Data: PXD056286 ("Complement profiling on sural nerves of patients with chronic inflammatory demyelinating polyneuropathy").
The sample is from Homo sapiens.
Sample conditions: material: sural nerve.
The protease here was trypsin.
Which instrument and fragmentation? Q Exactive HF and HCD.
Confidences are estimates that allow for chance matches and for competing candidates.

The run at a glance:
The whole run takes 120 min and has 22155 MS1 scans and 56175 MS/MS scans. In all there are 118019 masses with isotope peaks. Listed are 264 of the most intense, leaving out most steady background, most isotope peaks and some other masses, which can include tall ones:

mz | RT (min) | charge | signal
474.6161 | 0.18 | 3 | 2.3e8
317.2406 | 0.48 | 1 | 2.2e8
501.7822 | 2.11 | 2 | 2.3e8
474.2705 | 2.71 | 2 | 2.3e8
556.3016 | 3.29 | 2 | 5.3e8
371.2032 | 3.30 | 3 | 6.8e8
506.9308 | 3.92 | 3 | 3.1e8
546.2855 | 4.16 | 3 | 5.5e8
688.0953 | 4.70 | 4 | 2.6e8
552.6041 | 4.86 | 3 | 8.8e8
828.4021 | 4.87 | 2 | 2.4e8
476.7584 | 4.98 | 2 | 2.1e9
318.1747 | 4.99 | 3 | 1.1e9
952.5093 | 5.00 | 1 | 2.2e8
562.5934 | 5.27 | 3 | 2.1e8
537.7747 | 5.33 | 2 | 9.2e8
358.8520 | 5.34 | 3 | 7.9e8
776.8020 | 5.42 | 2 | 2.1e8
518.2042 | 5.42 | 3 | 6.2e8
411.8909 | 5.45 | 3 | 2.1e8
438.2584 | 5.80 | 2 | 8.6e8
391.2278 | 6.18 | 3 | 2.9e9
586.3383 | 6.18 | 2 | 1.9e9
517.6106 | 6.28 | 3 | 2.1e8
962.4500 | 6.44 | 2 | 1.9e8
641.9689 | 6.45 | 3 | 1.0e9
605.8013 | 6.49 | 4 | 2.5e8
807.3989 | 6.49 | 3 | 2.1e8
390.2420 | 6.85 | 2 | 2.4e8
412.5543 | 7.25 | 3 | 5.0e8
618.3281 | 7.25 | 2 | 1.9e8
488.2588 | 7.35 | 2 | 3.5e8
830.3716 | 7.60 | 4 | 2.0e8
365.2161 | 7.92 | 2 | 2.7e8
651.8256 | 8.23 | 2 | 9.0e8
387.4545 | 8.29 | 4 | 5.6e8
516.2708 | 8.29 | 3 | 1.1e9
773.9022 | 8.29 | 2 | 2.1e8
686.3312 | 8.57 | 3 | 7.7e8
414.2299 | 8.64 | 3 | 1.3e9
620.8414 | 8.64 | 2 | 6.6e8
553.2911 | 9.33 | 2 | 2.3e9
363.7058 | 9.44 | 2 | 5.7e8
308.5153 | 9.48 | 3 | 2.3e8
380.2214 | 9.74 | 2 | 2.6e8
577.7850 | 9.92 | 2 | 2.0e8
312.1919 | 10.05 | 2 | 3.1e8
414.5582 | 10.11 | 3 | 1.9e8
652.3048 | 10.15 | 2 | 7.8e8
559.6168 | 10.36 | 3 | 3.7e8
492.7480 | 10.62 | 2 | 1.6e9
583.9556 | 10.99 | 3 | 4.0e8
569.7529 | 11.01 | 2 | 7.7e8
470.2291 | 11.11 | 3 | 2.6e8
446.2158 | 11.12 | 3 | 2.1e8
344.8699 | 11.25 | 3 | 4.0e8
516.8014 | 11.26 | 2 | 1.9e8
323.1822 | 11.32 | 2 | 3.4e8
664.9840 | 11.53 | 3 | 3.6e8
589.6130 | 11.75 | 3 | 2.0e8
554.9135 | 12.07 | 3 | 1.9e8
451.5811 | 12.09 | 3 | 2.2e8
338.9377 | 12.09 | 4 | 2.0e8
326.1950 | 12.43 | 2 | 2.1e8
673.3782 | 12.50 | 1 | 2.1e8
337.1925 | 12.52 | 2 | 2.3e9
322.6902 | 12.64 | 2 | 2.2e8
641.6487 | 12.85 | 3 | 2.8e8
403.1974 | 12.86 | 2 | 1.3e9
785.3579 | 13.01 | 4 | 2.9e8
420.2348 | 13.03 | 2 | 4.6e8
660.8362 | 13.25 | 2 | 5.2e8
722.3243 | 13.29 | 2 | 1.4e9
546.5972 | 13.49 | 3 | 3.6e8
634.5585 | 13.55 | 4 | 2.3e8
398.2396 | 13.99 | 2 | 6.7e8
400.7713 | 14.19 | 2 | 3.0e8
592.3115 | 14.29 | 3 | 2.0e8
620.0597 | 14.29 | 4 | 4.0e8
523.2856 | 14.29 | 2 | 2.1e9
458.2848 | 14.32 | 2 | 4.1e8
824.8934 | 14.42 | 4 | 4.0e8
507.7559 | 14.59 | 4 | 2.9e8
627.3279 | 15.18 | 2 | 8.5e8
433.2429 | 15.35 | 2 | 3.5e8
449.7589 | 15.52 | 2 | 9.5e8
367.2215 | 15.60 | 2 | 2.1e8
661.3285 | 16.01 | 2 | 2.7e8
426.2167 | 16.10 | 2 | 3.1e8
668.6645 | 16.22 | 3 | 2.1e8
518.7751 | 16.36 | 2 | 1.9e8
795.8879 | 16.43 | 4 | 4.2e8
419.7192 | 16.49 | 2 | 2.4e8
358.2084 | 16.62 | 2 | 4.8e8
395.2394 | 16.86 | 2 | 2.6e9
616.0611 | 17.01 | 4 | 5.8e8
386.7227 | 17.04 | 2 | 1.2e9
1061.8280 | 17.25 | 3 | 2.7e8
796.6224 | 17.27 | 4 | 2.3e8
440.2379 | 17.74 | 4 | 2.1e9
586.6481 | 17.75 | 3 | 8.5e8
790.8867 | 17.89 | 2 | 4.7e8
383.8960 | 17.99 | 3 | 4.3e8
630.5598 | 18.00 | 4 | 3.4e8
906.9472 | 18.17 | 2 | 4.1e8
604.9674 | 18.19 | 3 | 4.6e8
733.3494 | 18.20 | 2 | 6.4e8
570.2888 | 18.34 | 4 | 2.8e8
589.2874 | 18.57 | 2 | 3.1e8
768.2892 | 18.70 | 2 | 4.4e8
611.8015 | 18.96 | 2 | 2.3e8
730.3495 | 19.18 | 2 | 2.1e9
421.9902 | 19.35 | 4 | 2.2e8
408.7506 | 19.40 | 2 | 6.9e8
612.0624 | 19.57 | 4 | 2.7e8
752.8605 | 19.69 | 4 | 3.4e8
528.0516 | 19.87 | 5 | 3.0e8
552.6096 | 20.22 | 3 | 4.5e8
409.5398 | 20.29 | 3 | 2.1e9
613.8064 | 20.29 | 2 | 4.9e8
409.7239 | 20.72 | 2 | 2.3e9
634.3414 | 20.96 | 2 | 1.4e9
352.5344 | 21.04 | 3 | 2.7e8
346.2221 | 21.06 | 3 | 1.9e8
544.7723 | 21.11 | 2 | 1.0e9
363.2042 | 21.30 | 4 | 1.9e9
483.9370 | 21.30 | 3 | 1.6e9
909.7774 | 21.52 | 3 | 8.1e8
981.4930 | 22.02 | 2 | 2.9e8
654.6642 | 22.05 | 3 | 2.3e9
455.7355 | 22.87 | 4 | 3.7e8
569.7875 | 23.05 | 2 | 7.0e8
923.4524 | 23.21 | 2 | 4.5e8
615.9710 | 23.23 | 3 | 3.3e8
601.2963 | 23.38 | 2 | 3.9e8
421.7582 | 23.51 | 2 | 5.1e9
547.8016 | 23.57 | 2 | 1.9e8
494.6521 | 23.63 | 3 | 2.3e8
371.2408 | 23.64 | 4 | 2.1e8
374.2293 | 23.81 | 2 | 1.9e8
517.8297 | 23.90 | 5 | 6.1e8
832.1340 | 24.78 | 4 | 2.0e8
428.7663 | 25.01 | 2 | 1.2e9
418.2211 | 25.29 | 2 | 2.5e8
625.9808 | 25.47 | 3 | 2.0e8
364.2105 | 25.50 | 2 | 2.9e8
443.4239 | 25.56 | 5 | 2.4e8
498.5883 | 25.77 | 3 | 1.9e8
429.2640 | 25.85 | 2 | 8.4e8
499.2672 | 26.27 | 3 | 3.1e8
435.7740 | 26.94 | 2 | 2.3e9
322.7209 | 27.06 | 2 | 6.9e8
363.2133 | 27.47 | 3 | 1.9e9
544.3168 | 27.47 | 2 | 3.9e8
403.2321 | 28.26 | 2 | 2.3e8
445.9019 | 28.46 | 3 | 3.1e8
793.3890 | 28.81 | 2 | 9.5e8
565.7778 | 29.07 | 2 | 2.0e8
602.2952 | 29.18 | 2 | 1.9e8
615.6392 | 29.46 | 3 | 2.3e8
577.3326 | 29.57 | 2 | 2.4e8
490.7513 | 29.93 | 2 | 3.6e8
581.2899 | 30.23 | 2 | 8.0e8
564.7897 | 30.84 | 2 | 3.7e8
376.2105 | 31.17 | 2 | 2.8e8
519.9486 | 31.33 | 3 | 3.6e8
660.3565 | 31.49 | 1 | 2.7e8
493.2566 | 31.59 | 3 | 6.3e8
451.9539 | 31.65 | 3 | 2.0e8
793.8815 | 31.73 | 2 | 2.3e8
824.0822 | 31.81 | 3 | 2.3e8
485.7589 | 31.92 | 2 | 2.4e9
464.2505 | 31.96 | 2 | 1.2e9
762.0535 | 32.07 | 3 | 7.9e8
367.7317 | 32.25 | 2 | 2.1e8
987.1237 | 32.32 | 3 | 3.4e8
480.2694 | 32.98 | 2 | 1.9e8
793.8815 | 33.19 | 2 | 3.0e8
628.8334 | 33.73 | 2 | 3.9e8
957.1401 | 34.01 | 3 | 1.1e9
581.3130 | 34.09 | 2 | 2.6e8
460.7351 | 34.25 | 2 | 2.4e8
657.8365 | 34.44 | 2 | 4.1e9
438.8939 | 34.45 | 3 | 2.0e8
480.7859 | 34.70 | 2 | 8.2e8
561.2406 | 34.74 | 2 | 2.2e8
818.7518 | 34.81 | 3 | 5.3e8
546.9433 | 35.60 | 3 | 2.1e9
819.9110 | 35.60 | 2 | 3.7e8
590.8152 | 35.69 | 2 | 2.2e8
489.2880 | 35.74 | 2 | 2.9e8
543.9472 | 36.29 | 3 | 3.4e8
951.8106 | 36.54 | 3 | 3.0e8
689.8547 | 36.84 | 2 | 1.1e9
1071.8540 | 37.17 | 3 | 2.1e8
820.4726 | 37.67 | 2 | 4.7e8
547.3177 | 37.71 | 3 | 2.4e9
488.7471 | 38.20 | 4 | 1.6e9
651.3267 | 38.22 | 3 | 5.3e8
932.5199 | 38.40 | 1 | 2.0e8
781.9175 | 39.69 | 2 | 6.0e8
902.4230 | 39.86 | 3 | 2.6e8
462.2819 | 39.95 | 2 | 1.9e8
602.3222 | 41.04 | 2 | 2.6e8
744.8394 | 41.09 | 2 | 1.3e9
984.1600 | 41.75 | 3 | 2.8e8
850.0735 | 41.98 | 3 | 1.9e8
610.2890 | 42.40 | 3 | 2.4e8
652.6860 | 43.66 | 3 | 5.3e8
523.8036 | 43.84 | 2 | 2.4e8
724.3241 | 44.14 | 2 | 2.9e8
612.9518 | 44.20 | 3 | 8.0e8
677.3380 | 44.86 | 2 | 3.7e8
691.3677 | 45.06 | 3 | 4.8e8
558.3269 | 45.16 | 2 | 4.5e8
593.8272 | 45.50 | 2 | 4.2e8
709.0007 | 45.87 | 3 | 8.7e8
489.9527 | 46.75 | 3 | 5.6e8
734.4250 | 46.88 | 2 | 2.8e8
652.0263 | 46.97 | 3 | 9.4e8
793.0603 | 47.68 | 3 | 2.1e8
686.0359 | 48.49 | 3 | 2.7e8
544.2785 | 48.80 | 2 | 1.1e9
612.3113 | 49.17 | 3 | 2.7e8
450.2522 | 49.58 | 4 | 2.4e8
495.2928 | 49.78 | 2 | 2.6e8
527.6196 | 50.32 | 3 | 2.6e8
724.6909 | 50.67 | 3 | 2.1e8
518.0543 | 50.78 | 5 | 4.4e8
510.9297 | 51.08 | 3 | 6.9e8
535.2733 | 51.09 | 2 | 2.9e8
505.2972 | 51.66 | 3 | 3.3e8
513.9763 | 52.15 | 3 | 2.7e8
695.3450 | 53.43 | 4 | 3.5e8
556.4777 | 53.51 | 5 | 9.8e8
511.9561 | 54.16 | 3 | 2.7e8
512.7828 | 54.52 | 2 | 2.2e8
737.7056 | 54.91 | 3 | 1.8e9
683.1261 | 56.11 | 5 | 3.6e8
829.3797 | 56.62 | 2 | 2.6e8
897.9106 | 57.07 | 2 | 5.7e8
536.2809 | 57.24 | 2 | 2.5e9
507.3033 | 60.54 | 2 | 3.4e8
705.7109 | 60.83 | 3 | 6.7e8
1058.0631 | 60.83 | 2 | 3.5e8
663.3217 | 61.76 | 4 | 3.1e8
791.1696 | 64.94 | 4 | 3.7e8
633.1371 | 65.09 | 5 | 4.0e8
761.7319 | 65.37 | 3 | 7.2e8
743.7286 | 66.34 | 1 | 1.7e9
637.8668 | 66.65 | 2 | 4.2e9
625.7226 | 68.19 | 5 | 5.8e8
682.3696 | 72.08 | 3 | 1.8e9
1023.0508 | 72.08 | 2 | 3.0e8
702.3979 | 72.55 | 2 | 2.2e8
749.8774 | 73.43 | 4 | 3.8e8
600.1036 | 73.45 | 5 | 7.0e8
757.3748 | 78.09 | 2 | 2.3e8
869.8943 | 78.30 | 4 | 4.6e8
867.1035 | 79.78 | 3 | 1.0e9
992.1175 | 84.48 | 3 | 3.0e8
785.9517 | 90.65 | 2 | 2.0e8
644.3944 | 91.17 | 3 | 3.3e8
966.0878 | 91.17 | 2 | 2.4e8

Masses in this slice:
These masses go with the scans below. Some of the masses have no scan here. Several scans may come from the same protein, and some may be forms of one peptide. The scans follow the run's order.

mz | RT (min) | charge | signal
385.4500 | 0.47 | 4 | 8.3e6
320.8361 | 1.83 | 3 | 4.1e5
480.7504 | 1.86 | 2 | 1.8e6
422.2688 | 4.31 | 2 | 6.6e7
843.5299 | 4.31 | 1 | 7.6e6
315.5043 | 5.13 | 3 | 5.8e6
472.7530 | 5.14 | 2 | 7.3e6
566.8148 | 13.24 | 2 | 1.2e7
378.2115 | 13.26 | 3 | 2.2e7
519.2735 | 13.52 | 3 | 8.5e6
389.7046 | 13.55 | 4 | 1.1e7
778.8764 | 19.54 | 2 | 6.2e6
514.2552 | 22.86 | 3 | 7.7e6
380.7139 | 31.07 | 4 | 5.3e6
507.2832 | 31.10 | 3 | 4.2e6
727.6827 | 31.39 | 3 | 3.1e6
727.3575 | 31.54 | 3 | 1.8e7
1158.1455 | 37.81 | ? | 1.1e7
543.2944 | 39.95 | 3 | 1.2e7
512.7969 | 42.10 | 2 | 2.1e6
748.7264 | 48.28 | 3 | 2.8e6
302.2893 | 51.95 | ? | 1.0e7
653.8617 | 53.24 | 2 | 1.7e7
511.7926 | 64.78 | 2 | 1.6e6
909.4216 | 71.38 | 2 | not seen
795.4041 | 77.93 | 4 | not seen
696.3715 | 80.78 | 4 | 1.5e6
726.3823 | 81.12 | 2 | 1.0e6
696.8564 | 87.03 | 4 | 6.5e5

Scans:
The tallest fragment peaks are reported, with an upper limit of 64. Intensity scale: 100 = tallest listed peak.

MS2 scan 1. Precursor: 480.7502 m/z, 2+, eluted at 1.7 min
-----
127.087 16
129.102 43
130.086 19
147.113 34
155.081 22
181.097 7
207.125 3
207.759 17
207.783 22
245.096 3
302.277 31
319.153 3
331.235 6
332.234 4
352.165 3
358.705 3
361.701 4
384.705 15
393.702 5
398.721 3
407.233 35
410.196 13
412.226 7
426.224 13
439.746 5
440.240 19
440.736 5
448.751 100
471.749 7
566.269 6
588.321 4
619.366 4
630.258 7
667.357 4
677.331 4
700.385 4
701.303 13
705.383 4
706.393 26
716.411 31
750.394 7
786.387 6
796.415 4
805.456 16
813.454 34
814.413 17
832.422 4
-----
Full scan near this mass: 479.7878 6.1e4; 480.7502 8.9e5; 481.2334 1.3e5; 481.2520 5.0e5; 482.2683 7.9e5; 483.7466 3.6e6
Fragment annotation: {"y1+ +K": 147.11, "y3+ +AL": 331.24, "y7+": 716.41, "y7++": 358.71, "y8+ +P": 813.45, "y8++": 407.23, "b2+ +M[Oxidation]P": 245.10, "b6+": 630.26, "b7+ +A": 701.30, "y1-H2O+": 129.10, "y1-NH3+": 130.09, "y8-NH3++": 398.72, "b2-CH4SO+": 181.10, "b6-CH4SO+": 566.27, "b8-CH4SO+": 750.39, "p-CH4SO++": 448.75, "p-H2O++": 471.75}
Likeliest peptide: M[Oxidation]PGGRDALK
Estimated confidence: 99%
Other contenders: none found
Protein: Collagen alpha-1(VI) chain (COL6A1, P12109)

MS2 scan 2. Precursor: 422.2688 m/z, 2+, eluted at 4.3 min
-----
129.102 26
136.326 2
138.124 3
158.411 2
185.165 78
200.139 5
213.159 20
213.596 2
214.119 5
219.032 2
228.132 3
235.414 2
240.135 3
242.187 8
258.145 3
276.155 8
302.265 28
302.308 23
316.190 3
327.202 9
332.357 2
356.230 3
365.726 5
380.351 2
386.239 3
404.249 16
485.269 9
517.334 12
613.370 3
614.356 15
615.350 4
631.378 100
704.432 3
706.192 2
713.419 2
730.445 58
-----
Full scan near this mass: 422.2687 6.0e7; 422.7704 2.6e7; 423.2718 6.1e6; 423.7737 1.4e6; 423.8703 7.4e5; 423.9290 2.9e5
Fragment annotation: {"y2+ +EK": 276.16, "y3+ +K": 404.25, "y4+ +L": 517.33, "y5+ +N": 631.38, "y5++": 316.19, "y6+ +V": 730.45, "y6++": 365.73, "b2+ +IV": 213.16, "b3+ +N": 327.20, "y1-H2O+": 129.10, "y2-H2O+": 258.15, "y3-H2O+": 386.24, "y5-H2O+": 613.37, "y5-NH3+": 614.36, "y6-NH3+": 713.42, "a2+": 185.17, "int. NL-CO": 200.14, "int. VN": 214.12, "int. NL": 228.13, "int. LK": 242.19, "int. NLK": 356.23, "int. NLKE": 485.27}
Likeliest peptide: IVNLKEK
Estimated confidence: 99%
Other contenders: none found
Protein: Fibrinogen gamma chain (FGG, P02679)

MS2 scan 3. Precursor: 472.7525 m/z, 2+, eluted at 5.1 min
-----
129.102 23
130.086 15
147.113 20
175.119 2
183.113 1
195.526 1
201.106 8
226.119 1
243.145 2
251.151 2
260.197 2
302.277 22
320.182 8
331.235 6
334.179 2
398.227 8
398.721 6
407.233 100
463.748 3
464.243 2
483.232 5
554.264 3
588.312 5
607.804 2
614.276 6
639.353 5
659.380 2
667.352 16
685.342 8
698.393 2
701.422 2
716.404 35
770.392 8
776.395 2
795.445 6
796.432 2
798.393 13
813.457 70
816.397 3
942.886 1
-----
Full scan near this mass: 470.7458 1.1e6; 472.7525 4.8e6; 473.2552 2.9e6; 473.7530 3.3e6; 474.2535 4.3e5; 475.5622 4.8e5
Compared with scan 1, the neutral mass is about 16.00 Da lighter. Recurring here: that scan's y1+, y3+, y7+, y8+ and y8++. Shifted by that mass: scan 1's b6+ to 614.28.
Fragment annotation: {"y1+ +K": 147.11, "y2+ +L": 260.20, "y3+ +A": 331.24, "y6+ +GRD": 659.38, "y7+ +G": 716.40, "y8+ +P": 813.46, "y8++": 407.23, "b6+": 614.28, "b8+ +AL": 798.39, "y1-H2O+": 129.10, "y1-NH3+": 130.09, "y7-H2O+": 698.39, "y8-H2O+": 795.45, "y8-NH3+": 796.43, "y8-H2O++": 398.23, "y8-NH3++": 398.72, "a2+": 201.11, "p-H2O++": 463.75, "p-NH3++": 464.24, "int. PGGRD": 483.23}
Likeliest peptide: MPGGRDALK
Estimated confidence: 99%
Other contenders: none found
Protein: Collagen alpha-1(VI) chain (COL6A1, P12109)

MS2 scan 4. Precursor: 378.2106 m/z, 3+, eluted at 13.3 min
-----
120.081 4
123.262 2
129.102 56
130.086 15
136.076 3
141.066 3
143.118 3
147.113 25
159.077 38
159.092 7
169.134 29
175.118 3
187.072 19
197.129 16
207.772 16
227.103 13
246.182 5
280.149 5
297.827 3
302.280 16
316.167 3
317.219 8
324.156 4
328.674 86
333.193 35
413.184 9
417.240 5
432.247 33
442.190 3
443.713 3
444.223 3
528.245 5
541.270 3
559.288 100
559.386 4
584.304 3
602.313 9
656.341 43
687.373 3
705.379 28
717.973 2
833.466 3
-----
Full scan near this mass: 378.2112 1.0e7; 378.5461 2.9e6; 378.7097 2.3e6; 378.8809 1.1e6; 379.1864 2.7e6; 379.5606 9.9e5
Fragment annotation: {"y1+ +K": 147.11, "y2+ +V": 246.18, "y3+ +A": 317.22, "y4+ +D": 432.25, "y7+ +SSV": 705.38, "y8+ +K": 833.47, "y8++": 417.24, "b2+ +DA": 187.07, "b6+": 602.31, "b9++ +VDA": 444.22, "y1-H2O+": 129.10, "y1-NH3+": 130.09, "y7-H2O+": 687.37, "b6-H2O+": 584.30, "a2+": 159.08}
Likeliest peptide: DALKSSVDAVK
Estimated confidence: 99%
Other contenders: none found
Protein: Collagen alpha-1(VI) chain (COL6A1, P12109)

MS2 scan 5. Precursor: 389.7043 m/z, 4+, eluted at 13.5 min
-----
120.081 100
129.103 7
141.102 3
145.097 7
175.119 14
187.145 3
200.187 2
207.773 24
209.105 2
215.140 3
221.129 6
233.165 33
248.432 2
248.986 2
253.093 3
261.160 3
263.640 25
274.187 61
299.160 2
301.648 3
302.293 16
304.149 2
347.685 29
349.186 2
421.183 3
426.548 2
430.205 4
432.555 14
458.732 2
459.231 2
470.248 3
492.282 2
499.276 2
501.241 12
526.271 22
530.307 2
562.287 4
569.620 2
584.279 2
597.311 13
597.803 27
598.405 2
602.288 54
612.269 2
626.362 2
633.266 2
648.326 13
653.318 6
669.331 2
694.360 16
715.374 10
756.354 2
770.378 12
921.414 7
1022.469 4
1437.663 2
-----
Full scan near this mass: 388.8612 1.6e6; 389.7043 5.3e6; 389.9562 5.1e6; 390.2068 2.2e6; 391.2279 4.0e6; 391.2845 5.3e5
Fragment annotation: {"y1+ +R": 175.12, "y2+ +V": 274.19, "y4+ +HD": 526.27, "y4++": 263.64, "y5+ +A": 597.31, "y5++": 299.16, "y6+ +P": 694.36, "y6++": 347.69, "y8+++ +TD": 304.15, "y10++ +GR": 562.29, "y11++ +A": 597.80, "y12++ +T": 648.33, "y12+++": 432.56, "y13+++ +L": 470.25, "b2+ +FL": 261.16, "a2+": 233.17, "int. LT-CO": 187.15, "int. AH": 209.11, "int. LT": 215.14, "int. HD": 253.09, "int. DPAH": 421.18, "int. GRTD": 430.21, "immonium F": 120.08}
Likeliest peptide: FLTAGRTDPAHDVR
Estimated confidence: 99%
Other contenders: none found
Protein: Collagen alpha-1(VI) chain (COL6A1, P12109)

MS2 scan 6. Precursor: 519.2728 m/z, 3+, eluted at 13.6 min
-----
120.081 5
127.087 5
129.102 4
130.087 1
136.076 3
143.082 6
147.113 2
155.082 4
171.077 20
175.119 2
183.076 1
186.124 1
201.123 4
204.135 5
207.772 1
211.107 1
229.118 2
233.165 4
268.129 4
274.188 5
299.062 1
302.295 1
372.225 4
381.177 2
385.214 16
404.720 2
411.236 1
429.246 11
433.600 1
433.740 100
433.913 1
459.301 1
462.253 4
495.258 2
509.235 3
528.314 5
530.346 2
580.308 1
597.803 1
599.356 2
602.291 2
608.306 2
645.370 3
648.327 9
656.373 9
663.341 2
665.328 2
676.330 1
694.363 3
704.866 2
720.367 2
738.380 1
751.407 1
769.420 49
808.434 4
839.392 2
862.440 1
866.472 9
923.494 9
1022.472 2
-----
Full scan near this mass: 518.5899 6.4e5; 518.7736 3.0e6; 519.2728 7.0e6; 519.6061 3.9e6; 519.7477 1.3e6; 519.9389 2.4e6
Same neutral mass as scan 5, at another charge and at about the same time. Shared peaks include scan 5's y1+, y2+, y6+, y11++ and y12++.
Fragment annotation: {"y1+ +R": 175.12, "y2+ +V": 274.19, "y6+": 694.36, "y11++": 597.80, "y12++ +T": 648.33, "y13++ +L": 704.87, "b8+": 862.44, "a2+": 233.17, "immonium F": 120.08}
Likeliest peptide: FLTAGRTDPAHDVR
Estimated confidence: 90%
Other contenders: none found
Protein: Collagen alpha-1(VI) chain (COL6A1, P12109)

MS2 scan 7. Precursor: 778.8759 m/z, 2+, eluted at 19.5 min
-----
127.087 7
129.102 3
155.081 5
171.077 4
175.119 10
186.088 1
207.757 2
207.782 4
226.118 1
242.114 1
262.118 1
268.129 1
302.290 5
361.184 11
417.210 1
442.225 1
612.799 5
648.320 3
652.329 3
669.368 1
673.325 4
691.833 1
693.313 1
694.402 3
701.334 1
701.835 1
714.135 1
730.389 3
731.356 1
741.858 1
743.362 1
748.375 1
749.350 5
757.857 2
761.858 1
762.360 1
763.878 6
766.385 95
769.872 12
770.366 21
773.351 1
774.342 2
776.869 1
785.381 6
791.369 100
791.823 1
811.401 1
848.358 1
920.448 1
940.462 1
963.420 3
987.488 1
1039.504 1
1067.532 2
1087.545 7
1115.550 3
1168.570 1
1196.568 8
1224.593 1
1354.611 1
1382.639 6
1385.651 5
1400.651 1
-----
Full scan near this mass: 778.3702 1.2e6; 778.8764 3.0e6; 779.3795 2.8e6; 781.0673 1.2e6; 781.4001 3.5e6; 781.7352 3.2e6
Fragment annotation: {"y1+ +R": 175.12, "y3+ +GE": 361.18, "y7+": 791.37, "y9+ +GD": 963.42, "y13++": 701.84, "b2+ +GP": 155.08, "b3+ +P[Oxidation]": 268.13, "b8+": 766.39, "b10+ +PG": 920.45, "b11+ +F": 1067.53, "b12+ +E": 1196.57, "b14+ +GE": 1382.64, "b14++": 691.83, "y7-H2O+": 773.35, "y7-NH3+": 774.34, "y13-NH3+": 1385.65, "y14-NH3++": 741.86, "b8-H2O+": 748.38, "b8-NH3+": 749.35, "a2+": 127.09, "a12+": 1168.57, "p-H2O++": 769.87, "p-NH3++": 770.37, "int. P[Oxidation]G": 171.08}
Likeliest peptide: GPP[Oxidation]GLRGDPGFEGER
Estimated confidence: 75%
Other contenders: another sequence or form [25%]
Protein: Collagen alpha-1(VI) chain (COL6A1, P12109), if the peptide is right

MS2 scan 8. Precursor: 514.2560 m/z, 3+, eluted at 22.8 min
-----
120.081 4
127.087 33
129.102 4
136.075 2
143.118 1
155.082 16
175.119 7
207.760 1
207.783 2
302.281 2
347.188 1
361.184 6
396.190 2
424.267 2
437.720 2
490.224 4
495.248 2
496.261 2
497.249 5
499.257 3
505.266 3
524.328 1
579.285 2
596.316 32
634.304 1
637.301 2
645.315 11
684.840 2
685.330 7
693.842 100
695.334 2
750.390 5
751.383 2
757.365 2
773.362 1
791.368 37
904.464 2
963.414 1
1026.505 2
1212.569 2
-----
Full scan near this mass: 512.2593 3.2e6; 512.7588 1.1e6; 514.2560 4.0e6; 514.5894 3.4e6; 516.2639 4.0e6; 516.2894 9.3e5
Fragment annotation: {"y1+ +R": 175.12, "y3+ +GE": 361.18, "y4+ +E": 490.22, "y7+ +PGF": 791.37, "y7++": 396.19, "y9+ +GD": 963.41, "y12++ +GLR": 645.32, "y13++ +P": 693.84, "y14+++ +P": 495.25, "b2+ +GP": 155.08, "b8+": 750.39, "b10+ +PG": 904.46, "y7-H2O+": 773.36, "y13-H2O++": 684.84, "y13-NH3++": 685.33, "a2+": 127.09, "int. PGLR": 424.27, "int. PGLRGD": 596.32, "immonium F": 120.08}
Likeliest peptide: GPPGLRGDPGFEGER
Estimated confidence: 99%
Other contenders: none found
Protein: Collagen alpha-1(VI) chain (COL6A1, P12109)

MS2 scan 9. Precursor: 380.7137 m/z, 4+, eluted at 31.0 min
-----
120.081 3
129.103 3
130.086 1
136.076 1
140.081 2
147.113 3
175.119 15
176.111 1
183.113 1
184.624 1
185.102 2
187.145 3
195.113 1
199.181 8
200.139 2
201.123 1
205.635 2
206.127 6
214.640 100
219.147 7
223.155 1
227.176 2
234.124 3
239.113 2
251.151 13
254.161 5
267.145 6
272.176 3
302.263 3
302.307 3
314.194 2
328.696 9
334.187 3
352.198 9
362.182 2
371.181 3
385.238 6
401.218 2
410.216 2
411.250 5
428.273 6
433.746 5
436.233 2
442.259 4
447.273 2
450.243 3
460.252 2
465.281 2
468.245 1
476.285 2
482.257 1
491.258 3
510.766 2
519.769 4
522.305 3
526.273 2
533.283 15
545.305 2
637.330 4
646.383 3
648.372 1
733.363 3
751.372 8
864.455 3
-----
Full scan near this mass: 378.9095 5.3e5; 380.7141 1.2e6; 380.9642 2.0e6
Fragment annotation: {"y1+ +R": 175.12, "y3+ +PR": 428.27, "y3++": 214.64, "y5++ +LD": 328.70, "y6++ +L": 385.24, "y7++ +N": 442.26, "b2+ +LH": 251.15, "b3+ +T": 352.20, "b4+ +L": 465.28, "b5+ +G": 522.31, "b6+ +D": 637.33, "b7+ +N": 751.37, "b8+ +L": 864.46, "y2-NH3+": 314.19, "y3-NH3+": 411.25, "y3-NH3++": 206.13, "y4-NH3+": 526.27, "y7-NH3++": 433.75, "y8-NH3++": 491.26, "y9-NH3++": 519.77, "b3-H2O+": 334.19, "b4-H2O+": 447.27, "b7-H2O+": 733.36, "a2+": 223.16, "int. LL-CO": 199.18, "int. LL": 227.18, "int. HT": 239.11, "int. PR": 254.16}
Likeliest peptide: LHTLGDNLLDPRR
Estimated confidence: 99%
Other contenders: none found
Protein: Laminin subunit beta-2 (LAMB2, P55268)

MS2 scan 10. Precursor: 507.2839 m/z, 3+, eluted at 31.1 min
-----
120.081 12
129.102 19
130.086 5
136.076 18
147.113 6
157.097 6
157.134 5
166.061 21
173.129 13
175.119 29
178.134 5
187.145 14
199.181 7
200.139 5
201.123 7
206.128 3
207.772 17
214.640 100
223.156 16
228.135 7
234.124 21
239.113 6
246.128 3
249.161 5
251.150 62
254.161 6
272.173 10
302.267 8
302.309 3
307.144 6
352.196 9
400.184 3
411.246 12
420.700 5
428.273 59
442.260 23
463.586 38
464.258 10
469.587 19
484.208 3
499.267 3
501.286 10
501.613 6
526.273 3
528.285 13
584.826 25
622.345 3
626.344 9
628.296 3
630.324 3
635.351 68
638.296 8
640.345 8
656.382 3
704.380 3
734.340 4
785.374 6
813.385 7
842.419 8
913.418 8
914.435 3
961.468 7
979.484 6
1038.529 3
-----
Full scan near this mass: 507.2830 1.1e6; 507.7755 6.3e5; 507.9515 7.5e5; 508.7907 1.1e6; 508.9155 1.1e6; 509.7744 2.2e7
The same neutral mass as scan 9, at another charge and at about the same time. Recurring here: that scan's b2+, b3+, y1+, y3+, y3++ and y7++.
Fragment annotation: {"y1+ +R": 175.12, "y3+ +PR": 428.27, "y3++": 214.64, "y5+ +LD": 656.38, "y7++ +NL": 442.26, "y9++ +GD": 528.29, "y10++ +L": 584.83, "y11++ +T": 635.35, "y12+++ +H": 469.59, "b2+ +LH": 251.15, "b3+ +T": 352.20, "y3-NH3+": 411.25, "y3-NH3++": 206.13, "y4-NH3+": 526.27, "y9-NH3+": 1038.53, "y11-H2O++": 626.34, "a2+": 223.16, "int. NL-CO": 200.14, "int. NL": 228.14, "int. HT": 239.11, "int. PR": 254.16, "int. LGDN": 400.18}
Likeliest peptide: LHTLGDNLLDPRR
Estimated confidence: 99%
Other contenders: none found
Protein: Laminin subunit beta-2 (LAMB2, P55268)

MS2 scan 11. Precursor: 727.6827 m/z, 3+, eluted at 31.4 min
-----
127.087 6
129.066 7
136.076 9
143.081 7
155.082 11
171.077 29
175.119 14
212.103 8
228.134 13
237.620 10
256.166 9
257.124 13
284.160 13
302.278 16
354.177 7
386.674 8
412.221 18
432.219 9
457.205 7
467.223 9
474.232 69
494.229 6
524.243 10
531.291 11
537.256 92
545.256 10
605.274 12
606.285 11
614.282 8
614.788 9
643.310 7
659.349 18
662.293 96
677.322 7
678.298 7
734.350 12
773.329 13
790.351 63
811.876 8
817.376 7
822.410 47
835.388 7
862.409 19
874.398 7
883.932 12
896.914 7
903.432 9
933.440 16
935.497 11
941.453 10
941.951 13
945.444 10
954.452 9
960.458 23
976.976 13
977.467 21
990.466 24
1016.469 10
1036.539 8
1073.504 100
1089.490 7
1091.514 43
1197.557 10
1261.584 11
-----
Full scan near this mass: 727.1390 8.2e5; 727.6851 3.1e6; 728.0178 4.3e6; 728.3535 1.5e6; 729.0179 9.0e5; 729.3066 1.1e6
Fragment annotation: {"y1+ +R": 175.12, "y3+ +QE": 432.22, "y4+ +V": 531.29, "y5+ +Q": 659.35, "y6+ +Y": 822.41, "y7+ +L": 935.50, "y8+ +T": 1036.54, "y14++": 883.93, "y15++ +D": 941.45, "y16++ +A": 976.98, "b2+ +GA": 129.07, "b3+ +V": 228.13, "b10+": 1016.47, "b12-H2O++": 614.28, "immonium Y": 136.08, "b12-H2O++ M+1": 614.79, "y15++ M+1": 941.95}
Likeliest peptide: GAVADTRDTEQTLYQVQER with an M+1 precursor
Estimated confidence: 45%
Other contenders: GAVADTRDTEQ[Deamidated]TLYQVQER [20%]; another sequence or form [35%]
Protein: Laminin subunit beta-2 (LAMB2, P55268), if the peptide is right

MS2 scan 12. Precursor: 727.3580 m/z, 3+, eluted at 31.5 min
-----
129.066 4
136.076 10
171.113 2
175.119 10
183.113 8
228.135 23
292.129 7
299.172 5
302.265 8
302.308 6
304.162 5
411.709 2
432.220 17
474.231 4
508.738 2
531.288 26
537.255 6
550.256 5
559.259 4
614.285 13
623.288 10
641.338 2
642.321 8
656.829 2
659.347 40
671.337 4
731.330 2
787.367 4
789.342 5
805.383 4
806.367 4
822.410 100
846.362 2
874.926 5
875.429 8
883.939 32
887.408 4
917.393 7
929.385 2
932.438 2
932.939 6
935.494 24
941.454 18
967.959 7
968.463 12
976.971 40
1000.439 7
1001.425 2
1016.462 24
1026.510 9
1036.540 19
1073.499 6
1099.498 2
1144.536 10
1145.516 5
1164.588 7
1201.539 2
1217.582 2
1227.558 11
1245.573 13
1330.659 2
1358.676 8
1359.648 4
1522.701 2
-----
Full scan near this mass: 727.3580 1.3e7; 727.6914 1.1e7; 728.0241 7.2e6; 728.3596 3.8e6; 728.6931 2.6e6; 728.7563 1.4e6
Fragment annotation: {"y1+ +R": 175.12, "y2+ +E": 304.16, "y3+ +Q": 432.22, "y4+ +V": 531.29, "y5+ +Q": 659.35, "y6+ +Y": 822.41, "y6++": 411.71, "y7+ +L": 935.49, "y8+ +T": 1036.54, "y9+ +Q": 1164.59, "y14++": 883.94, "y15++ +D": 941.45, "y16++ +A": 976.97, "y17++ +V": 1026.51, "b2+ +GA": 129.07, "b3+ +V": 228.14, "b4+ +A": 299.17, "b10+": 1016.46, "b10++": 508.74, "b11+ +Q": 1144.54, "b12+ +T": 1245.57, "b12++": 623.29, "b16++": 874.93, "y5-H2O+": 641.34, "y5-NH3+": 642.32, "y6-NH3+": 805.38, "y14-NH3++": 875.43, "y15-H2O++": 932.44, "y15-NH3++": 932.94, "y16-H2O++": 967.96, "y16-NH3++": 968.46, "b12-H2O+": 1227.56, "b12-H2O++": 614.29, "a12+": 1217.58, "int. AV": 171.11, "int. YQ": 292.13, "int. TRDT": 474.23, "immonium Y": 136.08}
Likeliest peptide: GAVADTRDTEQTLYQVQER
Estimated confidence: 99%
Other contenders: none found
Protein: Laminin subunit beta-2 (LAMB2, P55268)

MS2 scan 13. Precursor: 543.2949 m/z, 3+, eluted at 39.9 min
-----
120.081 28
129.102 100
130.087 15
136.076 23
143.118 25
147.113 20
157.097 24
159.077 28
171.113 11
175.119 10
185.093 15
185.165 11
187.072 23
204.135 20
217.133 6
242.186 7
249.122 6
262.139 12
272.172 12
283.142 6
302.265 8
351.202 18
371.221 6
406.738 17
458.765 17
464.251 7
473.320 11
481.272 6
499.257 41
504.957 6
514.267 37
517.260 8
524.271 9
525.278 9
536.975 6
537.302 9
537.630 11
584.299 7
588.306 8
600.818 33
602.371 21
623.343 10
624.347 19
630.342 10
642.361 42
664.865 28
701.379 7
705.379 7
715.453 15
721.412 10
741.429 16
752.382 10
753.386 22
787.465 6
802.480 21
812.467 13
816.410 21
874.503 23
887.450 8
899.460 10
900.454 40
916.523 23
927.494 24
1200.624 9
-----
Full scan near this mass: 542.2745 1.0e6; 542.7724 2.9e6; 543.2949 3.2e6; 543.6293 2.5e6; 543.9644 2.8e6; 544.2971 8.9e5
Against scan 4, the neutral mass is about 495.25 Da heavier. The peaks in common include that scan's b2+ and y1+. Moved by the same mass, divided by the ion's charge: scan 4's y2+ to 741.43 (y6+ here), y3+ to 812.47 (y7+ here), y4+ to 927.49 (y8+ here), y7+ to 1200.62 (y11+ here), y8++ to 664.87 (y12++ here).
Fragment annotation: {"y1+ +K": 147.11, "y2+ +G": 204.14, "y3+ +F": 351.20, "y4+ +Y": 514.27, "y5+ +K": 642.36, "y6+ +V": 741.43, "y6++": 371.22, "y7+ +A": 812.47, "y7++": 406.74, "y8+ +D": 927.49, "y8++": 464.25, "y11+ +SSV": 1200.62, "y11++": 600.82, "y12++ +K": 664.87, "y13++ +L": 721.41, "y13+++": 481.27, "b2+ +DA": 187.07, "b7+": 701.38, "b8+ +D": 816.41, "b9+ +A": 887.45, "y1-H2O+": 129.10, "y1-NH3+": 130.09, "y4-NH3++": 249.12, "b6-H2O+": 584.30, "b12-H2O++": 630.34, "a2+": 159.08, "int. AV-CO": 143.12, "int. AV": 171.11, "int. LK": 242.19, "immonium F": 120.08, "immonium Y": 136.08}
Likeliest peptide: DALKSSVDAVKYFGK
Estimated confidence: 99%
Other contenders: none found
Protein: Collagen alpha-1(VI) chain (COL6A1, P12109)

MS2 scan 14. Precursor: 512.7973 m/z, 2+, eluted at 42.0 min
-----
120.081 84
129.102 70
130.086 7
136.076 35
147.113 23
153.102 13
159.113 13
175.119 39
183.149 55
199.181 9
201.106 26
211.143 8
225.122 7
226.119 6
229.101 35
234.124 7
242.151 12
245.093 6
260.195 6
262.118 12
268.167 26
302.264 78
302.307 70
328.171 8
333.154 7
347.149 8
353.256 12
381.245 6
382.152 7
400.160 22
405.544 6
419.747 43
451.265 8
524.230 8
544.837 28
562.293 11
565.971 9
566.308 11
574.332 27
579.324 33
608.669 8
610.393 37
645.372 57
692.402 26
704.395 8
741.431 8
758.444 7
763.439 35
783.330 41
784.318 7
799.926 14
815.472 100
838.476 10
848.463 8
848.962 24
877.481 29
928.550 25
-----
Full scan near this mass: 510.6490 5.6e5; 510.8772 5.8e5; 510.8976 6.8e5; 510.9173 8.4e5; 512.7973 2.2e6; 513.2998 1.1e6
Fragment annotation: nothing assigned
Likeliest peptide: unassigned

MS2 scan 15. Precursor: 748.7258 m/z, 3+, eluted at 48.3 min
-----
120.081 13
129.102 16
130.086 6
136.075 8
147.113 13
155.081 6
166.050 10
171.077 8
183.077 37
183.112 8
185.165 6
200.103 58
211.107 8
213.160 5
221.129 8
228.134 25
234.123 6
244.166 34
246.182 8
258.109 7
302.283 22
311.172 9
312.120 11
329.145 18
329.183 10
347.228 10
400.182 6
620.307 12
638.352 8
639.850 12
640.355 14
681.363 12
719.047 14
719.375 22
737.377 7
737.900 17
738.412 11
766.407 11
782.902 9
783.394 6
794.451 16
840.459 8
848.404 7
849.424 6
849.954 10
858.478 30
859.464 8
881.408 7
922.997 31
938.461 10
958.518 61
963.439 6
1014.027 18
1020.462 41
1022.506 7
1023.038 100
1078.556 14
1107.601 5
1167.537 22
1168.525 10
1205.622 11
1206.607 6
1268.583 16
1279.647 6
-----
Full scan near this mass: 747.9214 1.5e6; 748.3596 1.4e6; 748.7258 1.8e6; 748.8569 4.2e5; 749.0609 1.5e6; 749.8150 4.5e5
Fragment annotation: {"y1+ +K": 147.11, "y2+ +V": 246.18, "y3+ +T": 347.23, "y5+ +YQ": 638.35, "y6+ +Q": 766.41, "y8+ +GD": 938.46, "y11+ +GPL": 1205.62, "y12++ +R": 681.36, "y13++ +L": 737.90, "y14++ +L": 794.45, "y15++ +Q": 858.48, "y16++ +E": 923.00, "y17++ +A": 958.52, "y18++ +E": 1023.04, "b2+ +AQ": 200.10, "b3+ +E": 329.15, "b4+ +A": 400.18, "y1-H2O+": 129.10, "y1-NH3+": 130.09, "y15-NH3++": 849.95, "y18-H2O++": 1014.03, "b2-NH3+": 183.08, "b3-NH3+": 312.12, "b10-H2O+": 1078.56, "int. GP": 155.08, "int. QE": 258.11, "immonium Y": 136.08}
Likeliest peptide: AQEAEQLLRGPLGDQYQTVK
Estimated confidence: 99%
Other contenders: none found
Protein: Laminin subunit beta-2 (LAMB2, P55268)
Another precursor seems to contribute: LNTFGDEVFNDPK, charge 2, m/z 748.36; its peaks: b2+ 228.13, y2+ 244.17, b3+ 329.18, y5+ 620.31, y6+ 719.38, y8+ 963.44, y9+ 1020.46, y10+ 1167.54, y11+ 1268.58

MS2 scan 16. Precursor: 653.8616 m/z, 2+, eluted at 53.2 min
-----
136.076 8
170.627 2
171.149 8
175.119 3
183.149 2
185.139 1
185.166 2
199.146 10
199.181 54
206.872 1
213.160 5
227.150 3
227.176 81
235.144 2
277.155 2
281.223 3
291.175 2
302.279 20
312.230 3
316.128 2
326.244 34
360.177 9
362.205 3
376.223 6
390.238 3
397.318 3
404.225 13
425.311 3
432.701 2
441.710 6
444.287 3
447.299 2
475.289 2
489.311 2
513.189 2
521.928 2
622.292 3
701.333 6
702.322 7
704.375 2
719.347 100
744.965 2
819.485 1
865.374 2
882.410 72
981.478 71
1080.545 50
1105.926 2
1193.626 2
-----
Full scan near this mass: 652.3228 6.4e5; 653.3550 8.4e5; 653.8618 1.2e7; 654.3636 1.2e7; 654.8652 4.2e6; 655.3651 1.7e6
Fragment annotation: {"y1+ +R": 175.12, "y7+": 981.48, "y8+ +V": 1080.55, "y9+ +L": 1193.63, "b2+ +LL": 227.18, "b3+ +V": 326.24, "a2+": 199.18, "int. LV-CO": 185.17, "int. LV": 213.16}
Likeliest peptide: LLVHQRM[Oxidation]HTR
Estimated confidence: 90%
Other contenders: none found
Protein: Zinc finger protein 268 (ZNF268, Q14587)

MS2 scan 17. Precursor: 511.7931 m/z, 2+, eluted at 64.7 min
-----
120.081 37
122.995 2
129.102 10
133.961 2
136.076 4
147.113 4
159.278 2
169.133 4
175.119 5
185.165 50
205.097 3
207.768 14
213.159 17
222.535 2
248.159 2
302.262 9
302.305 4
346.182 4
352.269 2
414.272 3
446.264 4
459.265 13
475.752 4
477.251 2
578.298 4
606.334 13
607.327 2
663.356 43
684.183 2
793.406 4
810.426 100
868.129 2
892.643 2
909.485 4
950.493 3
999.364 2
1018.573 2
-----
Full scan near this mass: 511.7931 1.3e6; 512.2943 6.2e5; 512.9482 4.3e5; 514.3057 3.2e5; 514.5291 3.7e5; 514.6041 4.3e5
Fragment annotation: {"y1+ +R": 175.12, "y3+ +NG": 346.18, "y4+ +L": 459.27, "y5+ +F": 606.33, "y6+ +G": 663.36, "y7+ +F": 810.43, "y8+ +V": 909.49, "b2+ +LV": 213.16, "a2+": 185.17, "int. FG": 205.10, "immonium F": 120.08}
Likeliest peptide: LVFGFLNGR
Estimated confidence: 99%
Other contenders: none found
Protein: Purine nucleoside phosphorylase (PNP, P00491)

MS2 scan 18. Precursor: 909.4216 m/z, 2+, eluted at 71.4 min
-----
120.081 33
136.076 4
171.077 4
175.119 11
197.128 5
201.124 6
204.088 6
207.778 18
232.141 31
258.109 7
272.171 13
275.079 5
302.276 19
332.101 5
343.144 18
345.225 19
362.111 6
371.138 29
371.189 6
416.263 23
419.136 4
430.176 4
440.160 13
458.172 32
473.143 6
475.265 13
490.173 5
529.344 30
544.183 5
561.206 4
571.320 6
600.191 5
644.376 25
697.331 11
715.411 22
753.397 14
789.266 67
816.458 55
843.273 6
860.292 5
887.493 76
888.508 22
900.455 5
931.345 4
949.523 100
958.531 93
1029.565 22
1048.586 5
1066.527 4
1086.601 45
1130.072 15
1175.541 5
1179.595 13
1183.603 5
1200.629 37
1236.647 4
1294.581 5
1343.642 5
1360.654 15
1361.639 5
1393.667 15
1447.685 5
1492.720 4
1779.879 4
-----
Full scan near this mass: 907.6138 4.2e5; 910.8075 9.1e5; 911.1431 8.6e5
Fragment annotation: {"y1+ +R": 175.12, "y2+ +G": 232.14, "y3+ +L": 345.23, "y4+ +A": 416.26, "y5+ +L": 529.34, "y6+ +D": 644.38, "y7+ +A": 715.41, "y8+ +T": 816.46, "y9+ +A": 887.49, "y10+ +A": 958.53, "y11+ +A": 1029.57, "y12+ +G": 1086.60, "y13+ +N": 1200.63, "y14+ +C[Carbamidomethyl]": 1360.65, "y15+ +S": 1447.69, "b4+": 371.14, "b5+ +S": 458.17, "b8+ +C[Carbamidomethyl]NG": 789.27, "b9+ +A": 860.29, "b10+ +A": 931.35, "y13-NH3+": 1183.60, "y14-NH3+": 1343.64, "b5-H2O+": 440.16, "b6-H2O+": 600.19, "b9-NH3+": 843.27, "a4+": 343.14, "a5+": 430.18, "int. LS": 201.12, "int. C[Carbamidomethyl]N": 275.08, "int. C[Carbamidomethyl]NG": 332.10, "int. SC[Carbamidomethyl]N": 362.11, "int. SC[Carbamidomethyl]NG": 419.14}
Likeliest peptide: C[Pyro-carbamidomethyl]GGLSC[Carbamidomethyl]NGAAATADLALGR
Estimated confidence: 70%
Other contenders: another sequence or form [30%]
Protein: Laminin subunit beta-2 (LAMB2, P55268), if the peptide is right

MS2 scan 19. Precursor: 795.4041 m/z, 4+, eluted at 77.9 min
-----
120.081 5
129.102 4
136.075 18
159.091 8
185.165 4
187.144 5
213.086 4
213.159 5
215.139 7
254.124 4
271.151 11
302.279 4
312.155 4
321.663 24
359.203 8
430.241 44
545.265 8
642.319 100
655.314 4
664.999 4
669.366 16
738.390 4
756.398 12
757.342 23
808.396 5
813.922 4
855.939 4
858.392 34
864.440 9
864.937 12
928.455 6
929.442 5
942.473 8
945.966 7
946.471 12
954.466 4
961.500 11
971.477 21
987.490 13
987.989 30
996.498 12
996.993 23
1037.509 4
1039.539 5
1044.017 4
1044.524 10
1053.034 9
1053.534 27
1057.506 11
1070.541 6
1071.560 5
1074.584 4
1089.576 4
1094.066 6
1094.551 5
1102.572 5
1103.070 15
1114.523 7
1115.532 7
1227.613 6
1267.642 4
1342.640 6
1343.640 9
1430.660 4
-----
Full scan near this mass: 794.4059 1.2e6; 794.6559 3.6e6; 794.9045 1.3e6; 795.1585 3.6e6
Fragment annotation: nothing assigned
Likeliest peptide: unidentified

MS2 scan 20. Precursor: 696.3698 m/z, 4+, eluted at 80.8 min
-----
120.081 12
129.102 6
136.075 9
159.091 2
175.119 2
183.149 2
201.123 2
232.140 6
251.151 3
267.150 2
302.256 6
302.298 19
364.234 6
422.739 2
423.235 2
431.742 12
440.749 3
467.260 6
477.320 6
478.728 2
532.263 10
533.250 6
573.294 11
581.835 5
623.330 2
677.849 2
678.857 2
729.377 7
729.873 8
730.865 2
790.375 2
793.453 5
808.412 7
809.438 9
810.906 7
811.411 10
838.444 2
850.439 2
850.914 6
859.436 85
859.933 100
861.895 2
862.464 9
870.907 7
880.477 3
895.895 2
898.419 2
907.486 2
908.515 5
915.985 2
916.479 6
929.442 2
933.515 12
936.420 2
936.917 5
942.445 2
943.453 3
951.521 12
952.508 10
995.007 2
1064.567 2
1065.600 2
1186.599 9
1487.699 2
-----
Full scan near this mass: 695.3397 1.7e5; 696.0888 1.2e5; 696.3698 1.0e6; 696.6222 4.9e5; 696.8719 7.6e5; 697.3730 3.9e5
Fragment annotation: {"y1+ +R": 175.12, "y2+ +G": 232.14, "y4+ +WN[Deamidated]": 533.25, "y12++": 729.87, "y13++ +Y": 811.41, "y14++ +P": 859.93, "y15++ +I": 916.48, "b2+ +IH": 251.15, "b3+ +L": 364.23, "b4+ +I": 477.32, "b7+ +STQ": 793.45, "b8+ +S": 880.48, "b8++": 440.75, "b9+ +A": 951.52, "y14-H2O++": 850.91, "b8-H2O+": 862.46, "b8-H2O++": 431.74, "b9-H2O+": 933.52, "b9-H2O++": 467.26, "int. IS": 201.12, "immonium Y": 136.08, "immonium W": 159.09}
Likeliest peptide: IHLISTQSAIPYALRVELEDWN[Deamidated]GR
Estimated confidence: 55%
Other contenders: IHLISTQSAIPYALRVELEDWNGR with an M+1 precursor [30%]; another sequence or form [15%]
Protein: Fibrinogen gamma chain (FGG, P02679)

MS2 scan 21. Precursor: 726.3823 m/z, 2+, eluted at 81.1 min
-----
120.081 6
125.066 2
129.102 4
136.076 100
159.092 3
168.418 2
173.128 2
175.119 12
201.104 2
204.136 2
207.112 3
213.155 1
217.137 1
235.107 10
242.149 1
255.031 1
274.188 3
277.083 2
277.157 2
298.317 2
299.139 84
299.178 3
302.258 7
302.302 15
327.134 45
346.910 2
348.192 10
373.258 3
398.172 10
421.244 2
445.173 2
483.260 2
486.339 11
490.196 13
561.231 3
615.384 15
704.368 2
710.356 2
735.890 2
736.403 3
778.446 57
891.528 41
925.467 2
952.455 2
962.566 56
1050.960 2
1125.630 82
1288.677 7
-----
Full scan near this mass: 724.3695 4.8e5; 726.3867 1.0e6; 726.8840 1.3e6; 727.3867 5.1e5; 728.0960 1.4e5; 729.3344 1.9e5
Fragment annotation: {"y1+ +R": 175.12, "y2+ +V": 274.19, "y3+ +V": 373.26, "y4+ +L": 486.34, "y5+ +E": 615.38, "y6+ +Y": 778.45, "y7+ +L": 891.53, "y8+ +A": 962.57, "y9+ +Y": 1125.63, "b2+ +YY": 327.13, "b3+ +Y": 490.20, "b4+ +A": 561.23, "a2+": 299.14, "int. YA-CO": 207.11, "int. YA": 235.11, "int. LY": 277.16, "int. YAL": 348.19, "int. YYA": 398.17, "immonium Y": 136.08}
Likeliest peptide: YYYALYELVVR
Estimated confidence: 99%
Other contenders: none found
Protein: Laminin subunit beta-2 (LAMB2, P55268)

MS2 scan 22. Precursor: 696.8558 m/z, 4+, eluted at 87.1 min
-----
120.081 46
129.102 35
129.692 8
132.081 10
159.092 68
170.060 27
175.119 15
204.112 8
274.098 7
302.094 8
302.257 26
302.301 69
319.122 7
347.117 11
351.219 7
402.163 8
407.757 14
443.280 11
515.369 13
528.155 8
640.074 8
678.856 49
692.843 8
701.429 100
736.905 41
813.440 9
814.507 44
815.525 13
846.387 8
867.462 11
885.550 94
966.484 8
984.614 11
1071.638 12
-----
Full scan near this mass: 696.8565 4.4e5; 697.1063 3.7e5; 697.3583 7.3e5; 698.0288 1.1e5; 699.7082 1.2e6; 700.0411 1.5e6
Fragment annotation: {"y1+ +R": 175.12, "y4+ +LVK": 515.37, "y6+ +GE": 701.43, "y6++": 351.22, "y7+ +L": 814.51, "y7++": 407.76, "y8+ +A": 885.55, "y8++": 443.28, "y9+ +V": 984.61, "y10+ +S": 1071.64, "y14++": 736.91, "y22+++": 813.44, "b2+ +WC[Carbamidomethyl]": 347.12, "a2+": 319.12, "int. SADQ": 402.16, "immonium F": 120.08, "immonium W": 159.09}
Likeliest peptide: WC[Carbamidomethyl]TDVFDKFISADQSVALGELVKR
Estimated confidence: 90%
Other contenders: none found
Protein: Heat shock 70 kDa protein 12A (HSPA12A, O43301)

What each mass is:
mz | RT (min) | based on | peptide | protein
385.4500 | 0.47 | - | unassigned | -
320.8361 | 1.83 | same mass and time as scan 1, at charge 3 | M[Oxidation]PGGRDALK | COL6A1
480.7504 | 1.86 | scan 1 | M[Oxidation]PGGRDALK | COL6A1
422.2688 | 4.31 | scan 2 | IVNLKEK | FGG
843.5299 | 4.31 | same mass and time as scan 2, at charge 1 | IVNLKEK | FGG
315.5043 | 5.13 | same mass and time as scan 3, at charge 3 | MPGGRDALK | COL6A1
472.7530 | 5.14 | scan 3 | MPGGRDALK | COL6A1
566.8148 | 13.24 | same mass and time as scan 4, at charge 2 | DALKSSVDAVK | COL6A1
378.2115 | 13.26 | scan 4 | DALKSSVDAVK | COL6A1
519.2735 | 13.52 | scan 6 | FLTAGRTDPAHDVR | COL6A1
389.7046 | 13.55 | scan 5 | FLTAGRTDPAHDVR | COL6A1
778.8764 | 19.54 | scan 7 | GPP[Oxidation]GLRGDPGFEGER (uncertain) | COL6A1, if the peptide is right
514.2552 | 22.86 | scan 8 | GPPGLRGDPGFEGER | COL6A1
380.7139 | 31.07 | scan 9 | LHTLGDNLLDPRR | LAMB2
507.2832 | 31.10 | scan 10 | LHTLGDNLLDPRR | LAMB2
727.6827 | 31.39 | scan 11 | GAVADTRDTEQTLYQVQER with an M+1 precursor (only a guess) | LAMB2, if the peptide is right
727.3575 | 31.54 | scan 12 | GAVADTRDTEQTLYQVQER | LAMB2
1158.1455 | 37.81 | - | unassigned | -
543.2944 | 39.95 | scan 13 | DALKSSVDAVKYFGK | COL6A1
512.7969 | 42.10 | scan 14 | unassigned | -
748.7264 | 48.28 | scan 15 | AQEAEQLLRGPLGDQYQTVK | LAMB2
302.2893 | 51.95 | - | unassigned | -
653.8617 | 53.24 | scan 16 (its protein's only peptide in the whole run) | LLVHQRM[Oxidation]HTR | ZNF268 (rests on one peptide)
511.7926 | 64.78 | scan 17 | LVFGFLNGR | PNP
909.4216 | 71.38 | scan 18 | C[Pyro-carbamidomethyl]GGLSC[Carbamidomethyl]NGAAATADLALGR (uncertain) | LAMB2, if the peptide is right
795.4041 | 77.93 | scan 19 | unassigned | -
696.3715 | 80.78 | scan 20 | IHLISTQSAIPYALRVELEDWN[Deamidated]GR (modification uncertain) | FGG
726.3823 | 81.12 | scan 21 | YYYALYELVVR | LAMB2
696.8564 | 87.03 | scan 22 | WC[Carbamidomethyl]TDVFDKFISADQSVALGELVKR | HSPA12A

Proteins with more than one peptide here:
- Scans 1, 3, 4, 5, 6, 8 and 13: 5 peptides of Collagen alpha-1(VI) chain (COL6A1, P12109). These scans cover residues 106-125, 257-271 and 859-872 of its 1028 residues. Scan 7 may belong here too.
- Scans 2 and 20: 2 peptides of Fibrinogen gamma chain (FGG, P02679). These scans cover residues 147-153 and 259-282 of its 453 residues.
- Scans 9, 10, 12, 15 and 21: 4 peptides of Laminin subunit beta-2 (LAMB2, P55268). These scans cover residues 252-264, 270-280, 1627-1645 and 1695-1714 of its 1798 residues. Scans 11 and 18 may belong here too.